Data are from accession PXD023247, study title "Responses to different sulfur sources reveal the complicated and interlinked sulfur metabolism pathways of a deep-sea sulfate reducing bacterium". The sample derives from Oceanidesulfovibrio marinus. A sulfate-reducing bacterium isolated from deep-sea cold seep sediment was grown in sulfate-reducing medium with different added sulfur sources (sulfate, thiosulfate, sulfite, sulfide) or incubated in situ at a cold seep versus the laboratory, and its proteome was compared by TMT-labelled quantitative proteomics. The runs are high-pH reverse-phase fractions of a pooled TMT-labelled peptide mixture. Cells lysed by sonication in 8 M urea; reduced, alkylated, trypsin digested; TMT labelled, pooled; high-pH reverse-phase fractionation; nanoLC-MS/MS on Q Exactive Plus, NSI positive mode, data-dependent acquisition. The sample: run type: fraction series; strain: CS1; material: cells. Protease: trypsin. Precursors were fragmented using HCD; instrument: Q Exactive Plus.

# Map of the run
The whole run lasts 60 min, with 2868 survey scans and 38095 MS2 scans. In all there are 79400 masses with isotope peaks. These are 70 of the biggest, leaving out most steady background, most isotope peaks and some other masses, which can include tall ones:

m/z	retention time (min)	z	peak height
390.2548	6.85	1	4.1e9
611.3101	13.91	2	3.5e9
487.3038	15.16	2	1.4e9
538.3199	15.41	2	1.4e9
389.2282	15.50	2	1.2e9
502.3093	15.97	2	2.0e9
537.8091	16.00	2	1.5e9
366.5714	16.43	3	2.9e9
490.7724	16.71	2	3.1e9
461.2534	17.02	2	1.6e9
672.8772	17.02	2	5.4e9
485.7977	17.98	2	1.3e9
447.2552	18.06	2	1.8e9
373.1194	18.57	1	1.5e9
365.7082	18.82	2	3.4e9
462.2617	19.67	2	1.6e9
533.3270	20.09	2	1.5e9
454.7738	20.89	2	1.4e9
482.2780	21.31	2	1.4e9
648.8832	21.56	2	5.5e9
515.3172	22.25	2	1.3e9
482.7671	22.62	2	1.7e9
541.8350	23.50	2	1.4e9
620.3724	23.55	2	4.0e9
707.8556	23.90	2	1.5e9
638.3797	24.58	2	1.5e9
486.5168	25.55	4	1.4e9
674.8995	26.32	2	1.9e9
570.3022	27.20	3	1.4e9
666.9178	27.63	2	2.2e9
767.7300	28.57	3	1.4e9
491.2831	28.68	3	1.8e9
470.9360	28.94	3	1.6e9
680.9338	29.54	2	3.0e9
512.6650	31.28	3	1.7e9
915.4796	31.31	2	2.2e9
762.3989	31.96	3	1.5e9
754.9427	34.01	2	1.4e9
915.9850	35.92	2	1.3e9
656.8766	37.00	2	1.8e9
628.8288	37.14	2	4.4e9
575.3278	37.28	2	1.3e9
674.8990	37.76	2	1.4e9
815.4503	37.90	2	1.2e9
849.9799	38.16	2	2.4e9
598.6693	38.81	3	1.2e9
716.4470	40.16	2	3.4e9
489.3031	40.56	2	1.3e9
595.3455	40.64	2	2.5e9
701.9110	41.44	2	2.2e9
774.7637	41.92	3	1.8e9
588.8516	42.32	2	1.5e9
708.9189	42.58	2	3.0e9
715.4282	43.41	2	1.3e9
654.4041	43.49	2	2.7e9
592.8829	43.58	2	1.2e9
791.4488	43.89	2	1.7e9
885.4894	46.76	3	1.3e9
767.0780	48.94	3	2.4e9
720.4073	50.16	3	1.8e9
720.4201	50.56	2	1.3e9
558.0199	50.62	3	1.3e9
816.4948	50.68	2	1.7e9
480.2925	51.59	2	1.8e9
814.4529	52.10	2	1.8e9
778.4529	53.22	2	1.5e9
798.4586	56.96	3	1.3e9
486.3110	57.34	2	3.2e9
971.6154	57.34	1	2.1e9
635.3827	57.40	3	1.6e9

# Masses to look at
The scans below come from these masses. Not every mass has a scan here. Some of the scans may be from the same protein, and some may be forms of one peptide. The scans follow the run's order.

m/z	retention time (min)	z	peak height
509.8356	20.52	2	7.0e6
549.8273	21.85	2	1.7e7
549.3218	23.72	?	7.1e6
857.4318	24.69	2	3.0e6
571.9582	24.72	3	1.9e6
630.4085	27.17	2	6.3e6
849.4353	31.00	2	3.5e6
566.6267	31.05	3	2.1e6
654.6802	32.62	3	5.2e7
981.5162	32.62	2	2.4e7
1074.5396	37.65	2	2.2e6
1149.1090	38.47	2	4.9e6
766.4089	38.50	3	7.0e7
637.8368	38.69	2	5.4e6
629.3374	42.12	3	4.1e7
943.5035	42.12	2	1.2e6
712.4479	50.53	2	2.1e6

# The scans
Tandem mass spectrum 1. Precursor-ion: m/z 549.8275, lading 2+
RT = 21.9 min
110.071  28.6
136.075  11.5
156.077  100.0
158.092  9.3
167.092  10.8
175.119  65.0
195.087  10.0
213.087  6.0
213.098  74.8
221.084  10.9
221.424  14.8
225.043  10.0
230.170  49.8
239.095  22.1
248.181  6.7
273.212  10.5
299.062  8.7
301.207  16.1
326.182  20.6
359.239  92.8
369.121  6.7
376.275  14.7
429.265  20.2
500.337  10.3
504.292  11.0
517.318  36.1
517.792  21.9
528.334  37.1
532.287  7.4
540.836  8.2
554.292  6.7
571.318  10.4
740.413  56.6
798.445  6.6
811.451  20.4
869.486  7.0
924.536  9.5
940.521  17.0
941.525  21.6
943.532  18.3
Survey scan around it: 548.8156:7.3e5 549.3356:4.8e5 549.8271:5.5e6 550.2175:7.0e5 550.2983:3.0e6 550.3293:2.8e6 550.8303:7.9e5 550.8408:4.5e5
Ranked matches:
#1 (+229.16)-AQVPDAIR	99%
Protein: Pyruvate, water dikinase (E8L03_17475, A0ABX6NKP6)
Annotation: 175.119 (y1), 359.239 (y3), 571.318 (y5), 798.445 (y7), 301.207 (b1), 429.265 (b2), 528.334 (b3), 740.413 (b5), 811.451 (b6), 924.536 (b7), 158.092 (y1-NH3), 554.292 (y5-NH3), 273.212 (a1), 500.337 (a3), 213.087 (internal PD), 230.170 (tag ion)

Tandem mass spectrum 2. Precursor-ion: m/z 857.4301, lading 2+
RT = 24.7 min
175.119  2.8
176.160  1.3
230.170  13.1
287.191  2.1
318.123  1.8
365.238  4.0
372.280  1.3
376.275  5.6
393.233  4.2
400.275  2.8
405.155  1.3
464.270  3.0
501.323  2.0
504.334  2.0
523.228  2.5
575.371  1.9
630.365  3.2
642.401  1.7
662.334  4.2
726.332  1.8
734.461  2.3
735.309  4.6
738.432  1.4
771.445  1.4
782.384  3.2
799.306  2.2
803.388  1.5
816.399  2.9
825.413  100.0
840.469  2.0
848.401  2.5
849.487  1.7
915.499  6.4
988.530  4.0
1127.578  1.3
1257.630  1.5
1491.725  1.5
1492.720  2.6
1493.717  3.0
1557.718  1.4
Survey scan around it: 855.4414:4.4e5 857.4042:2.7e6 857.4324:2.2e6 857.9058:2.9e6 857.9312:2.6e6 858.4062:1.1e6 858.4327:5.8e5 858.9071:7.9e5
Ranked matches:
#1 (+229.16)-YAM(+15.99)DYSYAQK(+229.16)	90%
Protein: dTDP-glucose 4,6-dehydratase (rfbB, A0ABX6NBG7)
Annotation: 376.275 (y1), 504.334 (y2), 575.371 (y3), 738.432 (y4), 988.530 (y6), 393.233 (b1), 464.270 (b2), 726.332 (b4), 1257.630 (y9-CH4SO), 662.334 (b4-CH4SO), 365.238 (a1), 230.170 (tag ion)

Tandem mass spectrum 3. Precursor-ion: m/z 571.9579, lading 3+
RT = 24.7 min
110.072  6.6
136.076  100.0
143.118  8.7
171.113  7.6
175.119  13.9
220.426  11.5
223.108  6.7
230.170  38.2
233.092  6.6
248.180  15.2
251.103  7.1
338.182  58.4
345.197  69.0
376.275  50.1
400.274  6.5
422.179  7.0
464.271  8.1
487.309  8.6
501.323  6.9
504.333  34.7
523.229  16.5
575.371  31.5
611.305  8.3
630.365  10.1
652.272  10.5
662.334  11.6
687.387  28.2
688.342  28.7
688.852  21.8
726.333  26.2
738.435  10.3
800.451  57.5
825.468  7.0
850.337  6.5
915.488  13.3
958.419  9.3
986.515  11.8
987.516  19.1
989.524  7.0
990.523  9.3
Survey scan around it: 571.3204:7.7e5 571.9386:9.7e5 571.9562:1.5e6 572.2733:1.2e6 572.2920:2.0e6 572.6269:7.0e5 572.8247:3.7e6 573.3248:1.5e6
Same neutral mass as scan 2, in a different charge state and at about the same time. Recurring here: that scan's b2, b4, y1, y2, y3 and y4.
Ranked matches:
#1 (+229.16)-YAM(+15.99)DYSYAQK(+229.16)	99%
Protein: dTDP-glucose 4,6-dehydratase (rfbB, A0ABX6NBG7)
Annotation: 376.275 (y1), 504.333 (y2), 575.371 (y3), 738.435 (y4), 825.468 (y5), 464.271 (b2), 611.305 (b3), 726.333 (b4), 487.309 (y2-NH3), 662.334 (b4-CH4SO), 958.419 (b6-H2O), 136.076 (Imm-Y), 230.170 (tag ion)

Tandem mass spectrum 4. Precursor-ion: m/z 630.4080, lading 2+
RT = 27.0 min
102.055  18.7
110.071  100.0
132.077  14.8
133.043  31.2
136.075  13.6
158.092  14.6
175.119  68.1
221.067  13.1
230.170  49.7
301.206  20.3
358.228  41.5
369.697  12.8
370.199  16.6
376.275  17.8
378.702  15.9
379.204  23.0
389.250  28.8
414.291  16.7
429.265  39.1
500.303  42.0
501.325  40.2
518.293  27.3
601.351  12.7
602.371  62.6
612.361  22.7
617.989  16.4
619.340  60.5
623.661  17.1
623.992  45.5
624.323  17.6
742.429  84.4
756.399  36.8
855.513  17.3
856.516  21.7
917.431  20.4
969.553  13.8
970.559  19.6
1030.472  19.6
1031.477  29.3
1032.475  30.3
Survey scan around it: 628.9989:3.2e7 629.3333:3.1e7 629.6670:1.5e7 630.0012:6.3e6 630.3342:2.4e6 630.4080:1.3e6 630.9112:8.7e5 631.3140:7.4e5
Ranked matches:
#1 (+229.16)-QTVLVGGK(+229.16)	90%
Protein: Pyruvate, water dikinase (E8L03_17475, A0ABX6NKP6)
Annotation: 376.275 (y1), 358.228 (b1), 230.170 (tag ion)
Probable second peptide in the scan: (+229.16)-QAAELLNC(+57.02)HTETLR/3 at m/z 629.00, with 175.119 (y1), 389.250 (y3), 429.265 (b2), 500.303 (b3), 518.293 (y4), 619.340 (y5), 742.429 (b5), 756.399 (y6), 855.513 (b6), 969.553 (b7), 1030.472 (y8)

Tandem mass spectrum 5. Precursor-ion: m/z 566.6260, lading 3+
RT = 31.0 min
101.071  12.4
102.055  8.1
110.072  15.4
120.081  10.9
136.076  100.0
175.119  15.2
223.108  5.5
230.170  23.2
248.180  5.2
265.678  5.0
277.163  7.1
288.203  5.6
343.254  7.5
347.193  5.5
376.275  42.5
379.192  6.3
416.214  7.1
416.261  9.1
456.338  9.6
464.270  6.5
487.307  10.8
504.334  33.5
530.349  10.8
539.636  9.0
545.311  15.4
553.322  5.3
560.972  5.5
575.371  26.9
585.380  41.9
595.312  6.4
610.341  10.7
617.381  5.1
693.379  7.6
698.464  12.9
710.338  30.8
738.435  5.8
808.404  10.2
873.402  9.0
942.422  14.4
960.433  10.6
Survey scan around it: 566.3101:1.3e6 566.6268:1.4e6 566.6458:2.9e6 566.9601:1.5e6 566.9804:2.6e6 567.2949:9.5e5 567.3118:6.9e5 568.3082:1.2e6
Against scan 2, this peptide measures about 15.99 Da lighter. The peaks in common include scan 2's b2, y1, y2, y3 and y4. Moved by the same mass: scan 2's b4 to 710.338.
Ranked matches:
#1 (+229.16)-YAMDYSYAQK(+229.16)	99%
Protein: dTDP-glucose 4,6-dehydratase (rfbB, A0ABX6NBG7)
Annotation: 376.275 (y1), 504.334 (y2), 575.371 (y3), 738.435 (y4), 464.270 (b2), 595.312 (b3), 710.338 (b4), 873.402 (b5), 960.433 (b6), 487.307 (y2-NH3), 942.422 (b6-H2O), 101.071 (Imm-Q), 136.076 (Imm-Y), 230.170 (tag ion)

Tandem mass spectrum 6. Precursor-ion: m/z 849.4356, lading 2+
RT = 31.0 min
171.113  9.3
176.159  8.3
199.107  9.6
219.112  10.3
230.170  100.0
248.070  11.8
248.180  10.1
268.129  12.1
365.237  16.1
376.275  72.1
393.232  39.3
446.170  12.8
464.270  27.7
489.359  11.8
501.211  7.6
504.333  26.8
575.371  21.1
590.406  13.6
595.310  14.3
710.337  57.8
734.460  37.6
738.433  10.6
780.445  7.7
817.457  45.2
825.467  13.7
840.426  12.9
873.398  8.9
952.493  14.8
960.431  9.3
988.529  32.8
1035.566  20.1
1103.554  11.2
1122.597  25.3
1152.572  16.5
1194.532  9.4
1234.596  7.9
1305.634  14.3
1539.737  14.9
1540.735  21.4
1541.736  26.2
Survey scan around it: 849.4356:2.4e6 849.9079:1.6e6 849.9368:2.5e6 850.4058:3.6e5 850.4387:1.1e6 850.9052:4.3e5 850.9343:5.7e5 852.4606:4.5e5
The same neutral mass as scan 5, in a different charge state and at about the same time. Shared peaks include that scan's b3, b4, b5, b6, y1, y2, y3 and y4.
Ranked matches:
#1 (+229.16)-YAMDYSYAQK(+229.16)	99%
Protein: dTDP-glucose 4,6-dehydratase (rfbB, A0ABX6NBG7)
Annotation: 376.275 (y1), 504.333 (y2), 575.371 (y3), 738.433 (y4), 825.467 (y5), 988.529 (y6), 1103.554 (y7), 1234.596 (y8), 1305.634 (y9), 393.232 (b1), 464.270 (b2), 595.310 (b3), 710.337 (b4), 873.398 (b5), 960.431 (b6), 1194.532 (b8), 365.237 (a1), 840.426 (precursor-H2O++), 230.170 (tag ion)

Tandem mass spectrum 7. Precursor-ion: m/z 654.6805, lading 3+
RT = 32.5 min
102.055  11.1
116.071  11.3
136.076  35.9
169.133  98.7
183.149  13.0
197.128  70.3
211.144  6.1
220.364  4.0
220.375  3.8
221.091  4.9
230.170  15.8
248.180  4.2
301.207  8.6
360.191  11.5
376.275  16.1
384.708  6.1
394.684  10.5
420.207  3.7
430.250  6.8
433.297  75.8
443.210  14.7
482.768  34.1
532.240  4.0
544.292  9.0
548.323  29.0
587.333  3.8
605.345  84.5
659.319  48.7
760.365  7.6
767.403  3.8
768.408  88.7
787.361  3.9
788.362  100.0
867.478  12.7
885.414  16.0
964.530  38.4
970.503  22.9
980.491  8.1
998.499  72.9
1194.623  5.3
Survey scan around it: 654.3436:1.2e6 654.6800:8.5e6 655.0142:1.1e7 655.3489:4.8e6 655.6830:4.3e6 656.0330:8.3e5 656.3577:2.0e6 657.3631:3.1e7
Ranked matches:
#1 (+229.16)-AENDEPLPVYGDGK(+229.16)	99%
Protein: dTDP-glucose 4,6-dehydratase (rfbB, A0ABX6NBG7)
Annotation: 376.275 (y1), 433.297 (y2), 548.323 (y3), 605.345 (y4), 768.408 (y5), 384.708 (y5++), 867.478 (y6), 964.530 (y7), 482.768 (y7++), 301.207 (b1), 430.250 (b2), 544.292 (b3), 659.319 (b4), 788.362 (b5), 885.414 (b6), 998.499 (b7), 1194.623 (b9), 587.333 (y4-H2O), 980.491 (b7-H2O), 760.365 (a5), 970.503 (a7), 169.133 (internal PV-CO), 183.149 (internal PL-CO), 197.128 (internal PV), 211.144 (internal PL), 221.091 (internal YG), 360.191 (internal PVY), 532.240 (internal PVYGD), 102.055 (Imm-E), 136.076 (Imm-Y), 230.170 (tag ion)

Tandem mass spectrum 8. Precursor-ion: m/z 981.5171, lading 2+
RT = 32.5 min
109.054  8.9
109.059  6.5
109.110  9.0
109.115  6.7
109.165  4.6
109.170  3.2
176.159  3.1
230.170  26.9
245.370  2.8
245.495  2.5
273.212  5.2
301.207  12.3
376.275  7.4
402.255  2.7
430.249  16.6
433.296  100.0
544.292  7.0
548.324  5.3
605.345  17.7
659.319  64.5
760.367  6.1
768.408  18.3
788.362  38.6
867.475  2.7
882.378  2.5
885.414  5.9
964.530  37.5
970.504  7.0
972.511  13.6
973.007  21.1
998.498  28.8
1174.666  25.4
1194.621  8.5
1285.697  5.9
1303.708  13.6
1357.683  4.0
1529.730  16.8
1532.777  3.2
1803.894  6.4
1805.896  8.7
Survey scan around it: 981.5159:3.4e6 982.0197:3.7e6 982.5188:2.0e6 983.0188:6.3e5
The same neutral mass as scan 7, at another charge and at about the same time. Recurring here: that scan's b9, y1, y2, y3, y4, y5, y6 and y7.
Ranked matches:
#1 (+229.16)-AENDEPLPVYGDGK(+229.16)	99%
Protein: dTDP-glucose 4,6-dehydratase (rfbB, A0ABX6NBG7)
Annotation: 376.275 (y1), 433.296 (y2), 548.324 (y3), 605.345 (y4), 768.408 (y5), 867.475 (y6), 964.530 (y7), 1174.666 (y9), 1303.708 (y10), 1532.777 (y12), 301.207 (b1), 430.249 (b2), 544.292 (b3), 659.319 (b4), 788.362 (b5), 885.414 (b6), 998.498 (b7), 1194.621 (b9), 1357.683 (b10), 1529.730 (b12), 1285.697 (y10-H2O), 273.212 (a1), 402.255 (a2), 760.367 (a5), 970.504 (a7), 972.511 (precursor-H2O++), 973.007 (precursor-NH3++), 230.170 (tag ion)

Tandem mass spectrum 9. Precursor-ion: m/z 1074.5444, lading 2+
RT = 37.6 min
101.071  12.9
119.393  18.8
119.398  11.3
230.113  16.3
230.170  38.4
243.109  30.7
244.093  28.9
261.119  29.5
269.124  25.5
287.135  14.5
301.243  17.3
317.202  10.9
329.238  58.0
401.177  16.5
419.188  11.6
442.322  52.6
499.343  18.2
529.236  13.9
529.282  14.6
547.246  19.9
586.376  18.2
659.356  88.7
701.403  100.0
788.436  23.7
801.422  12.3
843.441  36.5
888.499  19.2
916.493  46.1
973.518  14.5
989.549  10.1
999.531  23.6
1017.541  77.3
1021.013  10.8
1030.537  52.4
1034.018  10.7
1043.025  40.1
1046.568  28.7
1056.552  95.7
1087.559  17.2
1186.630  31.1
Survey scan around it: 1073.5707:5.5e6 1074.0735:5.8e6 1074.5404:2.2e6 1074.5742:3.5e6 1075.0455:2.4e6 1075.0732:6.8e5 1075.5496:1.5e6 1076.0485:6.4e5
Ranked matches:
#1 (+229.16)-SINDPSPFVTTNVQGTQN	90%
Protein: dTDP-glucose 4,6-dehydratase (rfbB, A0ABX6NBG7)
Annotation: 261.119 (y2), 419.188 (y4), 547.246 (y5), 317.202 (b1), 659.356 (b4), 843.441 (b6), 1087.559 (b8), 1186.630 (b9), 243.109 (y2-H2O), 244.093 (y2-NH3), 401.177 (y4-H2O), 529.236 (y5-H2O), 269.124 (internal QGT-H2O), 287.135 (internal QGT), 101.071 (Imm-Q), 230.170 (tag ion)

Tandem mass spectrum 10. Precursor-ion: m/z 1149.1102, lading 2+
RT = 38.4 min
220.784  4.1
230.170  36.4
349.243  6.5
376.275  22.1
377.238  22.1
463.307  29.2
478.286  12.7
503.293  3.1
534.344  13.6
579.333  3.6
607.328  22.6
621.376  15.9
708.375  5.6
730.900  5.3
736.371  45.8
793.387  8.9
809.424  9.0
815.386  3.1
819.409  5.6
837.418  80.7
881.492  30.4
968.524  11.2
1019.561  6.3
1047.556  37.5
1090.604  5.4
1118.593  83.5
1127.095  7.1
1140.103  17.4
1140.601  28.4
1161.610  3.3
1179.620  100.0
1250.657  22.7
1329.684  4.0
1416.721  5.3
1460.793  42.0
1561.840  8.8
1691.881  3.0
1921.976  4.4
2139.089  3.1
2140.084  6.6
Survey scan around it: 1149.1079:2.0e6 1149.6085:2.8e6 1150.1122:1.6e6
Ranked matches:
#1 (+229.16)-FTEETPLAPNSPYSASK(+229.16)	99%
Protein: dTDP-glucose 4,6-dehydratase (rfbB, A0ABX6NBG7)
Annotation: 376.275 (y1), 463.307 (y2), 534.344 (y3), 621.376 (y4), 881.492 (y6), 968.524 (y7), 1179.620 (y9), 1250.657 (y10), 1460.793 (y12), 730.900 (y12++), 1561.840 (y13), 377.238 (b1), 478.286 (b2), 607.328 (b3), 736.371 (b4), 837.418 (b5), 1047.556 (b7), 1118.593 (b8), 1329.684 (b10), 1416.721 (b11), 1161.610 (y9-H2O), 819.409 (b5-H2O), 349.243 (a1), 579.333 (a3), 708.375 (a4), 809.424 (a5), 1019.561 (a7), 1090.604 (a8), 1140.103 (precursor-H2O++), 1140.601 (precursor-NH3++), 230.170 (tag ion)

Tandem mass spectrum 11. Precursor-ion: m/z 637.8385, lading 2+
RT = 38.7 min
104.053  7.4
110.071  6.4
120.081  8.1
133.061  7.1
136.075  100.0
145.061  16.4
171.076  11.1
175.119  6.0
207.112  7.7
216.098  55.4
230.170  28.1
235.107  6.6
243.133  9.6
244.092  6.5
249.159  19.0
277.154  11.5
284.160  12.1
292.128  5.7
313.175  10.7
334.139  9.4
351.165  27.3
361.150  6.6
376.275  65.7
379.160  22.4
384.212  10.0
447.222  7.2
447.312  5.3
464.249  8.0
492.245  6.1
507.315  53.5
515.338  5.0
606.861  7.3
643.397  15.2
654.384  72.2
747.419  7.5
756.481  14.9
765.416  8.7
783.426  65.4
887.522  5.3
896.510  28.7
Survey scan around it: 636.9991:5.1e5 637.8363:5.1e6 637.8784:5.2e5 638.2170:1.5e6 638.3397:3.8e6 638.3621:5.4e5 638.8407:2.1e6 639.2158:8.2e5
Ranked matches:
#1 SGAYLEFMK(+229.16)	99%
Protein: dTDP-glucose 4,6-dehydratase (rfbB, A0ABX6NBG7)
Annotation: 376.275 (y1), 507.315 (y2), 654.384 (y3), 783.426 (y4), 896.510 (y5), 145.061 (b2), 216.098 (b3), 379.160 (b4), 492.245 (b5), 765.416 (y4-H2O), 361.150 (b4-H2O), 351.165 (a4), 464.249 (a5), 207.112 (internal AY-CO), 235.107 (internal AY), 243.133 (internal LE), 249.159 (internal YL-CO), 277.154 (internal YL), 292.128 (internal GAY), 104.053 (Imm-M), 120.081 (Imm-F), 136.075 (Imm-Y), 230.170 (tag ion)

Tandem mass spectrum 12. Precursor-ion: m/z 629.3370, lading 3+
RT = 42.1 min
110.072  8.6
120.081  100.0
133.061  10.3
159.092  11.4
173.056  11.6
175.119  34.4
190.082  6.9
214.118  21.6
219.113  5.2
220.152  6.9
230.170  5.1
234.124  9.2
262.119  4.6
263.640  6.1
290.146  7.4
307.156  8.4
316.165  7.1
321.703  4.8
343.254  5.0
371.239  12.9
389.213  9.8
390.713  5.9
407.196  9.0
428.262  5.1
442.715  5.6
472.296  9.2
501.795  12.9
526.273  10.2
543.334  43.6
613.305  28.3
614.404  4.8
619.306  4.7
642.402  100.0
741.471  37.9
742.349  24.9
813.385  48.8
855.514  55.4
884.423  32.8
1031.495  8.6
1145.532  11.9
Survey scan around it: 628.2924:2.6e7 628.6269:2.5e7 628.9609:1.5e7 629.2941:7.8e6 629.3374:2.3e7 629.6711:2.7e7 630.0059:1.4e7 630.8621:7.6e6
Ranked matches:
#1 (+229.16)-IEAVVNFAAESHVDR	99%
Protein: dTDP-glucose 4,6-dehydratase (rfbB, A0ABX6NBG7)
Annotation: 175.119 (y1), 290.146 (y2), 389.213 (y3), 526.273 (y4), 263.640 (y4++), 613.305 (y5), 307.156 (y5++), 742.349 (y6), 813.385 (y7), 407.196 (y7++), 884.423 (y8), 442.715 (y8++), 1031.495 (y9), 1145.532 (y10), 343.254 (b1), 472.296 (b2), 543.334 (b3), 642.402 (b4), 741.471 (b5), 855.514 (b6), 614.404 (a4), 214.118 (internal VN), 219.113 (internal FA), 234.124 (internal NF-CO), 262.119 (internal NF), 110.072 (Imm-H), 120.081 (Imm-F), 230.170 (tag ion)

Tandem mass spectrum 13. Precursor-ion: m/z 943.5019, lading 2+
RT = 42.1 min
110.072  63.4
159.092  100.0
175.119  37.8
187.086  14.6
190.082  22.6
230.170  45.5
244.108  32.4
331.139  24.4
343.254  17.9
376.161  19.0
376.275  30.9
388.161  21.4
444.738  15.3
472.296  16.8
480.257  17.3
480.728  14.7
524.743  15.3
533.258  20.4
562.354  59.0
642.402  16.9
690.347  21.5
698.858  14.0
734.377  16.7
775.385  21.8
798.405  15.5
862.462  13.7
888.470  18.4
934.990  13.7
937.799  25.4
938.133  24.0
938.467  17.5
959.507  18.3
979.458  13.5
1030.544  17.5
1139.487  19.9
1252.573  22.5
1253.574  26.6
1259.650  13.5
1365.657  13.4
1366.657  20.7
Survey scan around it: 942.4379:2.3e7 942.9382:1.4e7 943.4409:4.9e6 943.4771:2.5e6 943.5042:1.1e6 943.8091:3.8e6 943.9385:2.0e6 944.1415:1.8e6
Same neutral mass as scan 12, at another charge and at about the same time. Shared peaks include that scan's b1, b2, b4 and y1.
Ranked matches:
#1 (+229.16)-IEAVVNFAAESHVDR	90%
Protein: dTDP-glucose 4,6-dehydratase (rfbB, A0ABX6NBG7)
Annotation: 175.119 (y1), 343.254 (b1), 472.296 (b2), 642.402 (b4), 698.858 (y13-H2O++), 934.990 (precursor-NH3++), 110.072 (Imm-H), 230.170 (tag ion)

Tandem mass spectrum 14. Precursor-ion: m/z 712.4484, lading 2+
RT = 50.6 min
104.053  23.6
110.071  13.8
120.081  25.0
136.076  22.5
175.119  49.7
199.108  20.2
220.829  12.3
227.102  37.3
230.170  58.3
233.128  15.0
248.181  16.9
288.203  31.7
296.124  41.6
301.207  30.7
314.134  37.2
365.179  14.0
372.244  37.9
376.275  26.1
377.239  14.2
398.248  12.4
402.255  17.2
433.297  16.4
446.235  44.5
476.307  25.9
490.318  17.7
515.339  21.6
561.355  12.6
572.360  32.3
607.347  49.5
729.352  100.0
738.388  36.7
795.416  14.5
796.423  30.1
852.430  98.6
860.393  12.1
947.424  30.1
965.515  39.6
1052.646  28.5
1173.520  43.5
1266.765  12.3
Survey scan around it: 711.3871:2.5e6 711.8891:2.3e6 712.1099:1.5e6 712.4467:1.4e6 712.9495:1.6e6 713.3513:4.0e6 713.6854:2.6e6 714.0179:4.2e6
Ranked matches:
#1 (+229.16)-AAPLAAAIVELR	55%
Protein: Pyruvate, water dikinase (E8L03_17475, A0ABX6NKP6), if the peptide is right
Annotation: 175.119 (y1), 288.203 (y2), 1052.646 (y10), 301.207 (b1), 372.244 (b2), 230.170 (tag ion)

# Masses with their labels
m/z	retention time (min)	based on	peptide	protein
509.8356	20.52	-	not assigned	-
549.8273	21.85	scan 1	(+229.16)-AQVPDAIR	Pyruvate, water dikinase (A0ABX6NKP6)
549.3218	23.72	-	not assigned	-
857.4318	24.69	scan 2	(+229.16)-YAM(+15.99)DYSYAQK(+229.16)	rfbB
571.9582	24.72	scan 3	(+229.16)-YAM(+15.99)DYSYAQK(+229.16)	rfbB
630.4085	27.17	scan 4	(+229.16)-QTVLVGGK(+229.16)	Pyruvate, water dikinase (A0ABX6NKP6)
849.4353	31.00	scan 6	(+229.16)-YAMDYSYAQK(+229.16)	rfbB
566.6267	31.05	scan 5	(+229.16)-YAMDYSYAQK(+229.16)	rfbB
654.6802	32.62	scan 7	(+229.16)-AENDEPLPVYGDGK(+229.16)	rfbB
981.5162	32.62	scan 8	(+229.16)-AENDEPLPVYGDGK(+229.16)	rfbB
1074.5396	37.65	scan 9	(+229.16)-SINDPSPFVTTNVQGTQN	rfbB
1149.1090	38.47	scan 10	(+229.16)-FTEETPLAPNSPYSASK(+229.16)	rfbB
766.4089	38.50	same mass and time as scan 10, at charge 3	(+229.16)-FTEETPLAPNSPYSASK(+229.16)	rfbB
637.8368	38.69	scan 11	SGAYLEFMK(+229.16)	rfbB
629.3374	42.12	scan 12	(+229.16)-IEAVVNFAAESHVDR	rfbB
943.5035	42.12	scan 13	(+229.16)-IEAVVNFAAESHVDR	rfbB
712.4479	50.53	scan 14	(+229.16)-AAPLAAAIVELR (uncertain)	Pyruvate, water dikinase (A0ABX6NKP6), if the peptide is right

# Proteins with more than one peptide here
- Scans 1 and 4: 2 peptides of Pyruvate, water dikinase (E8L03_17475, A0ABX6NKP6). These scans cover residues 37-44 and 113-120 of its 736 residues. Scan 14 may belong here too.
- Scans 2, 3, 5, 6, 7, 8, 9, 10, 11, 12 and 13: 6 peptides of dTDP-glucose 4,6-dehydratase (rfbB, A0ABX6NBG7). These scans cover residues 78-110, 141-157, 201-214, 283-292 and 325-333 of its 340 residues.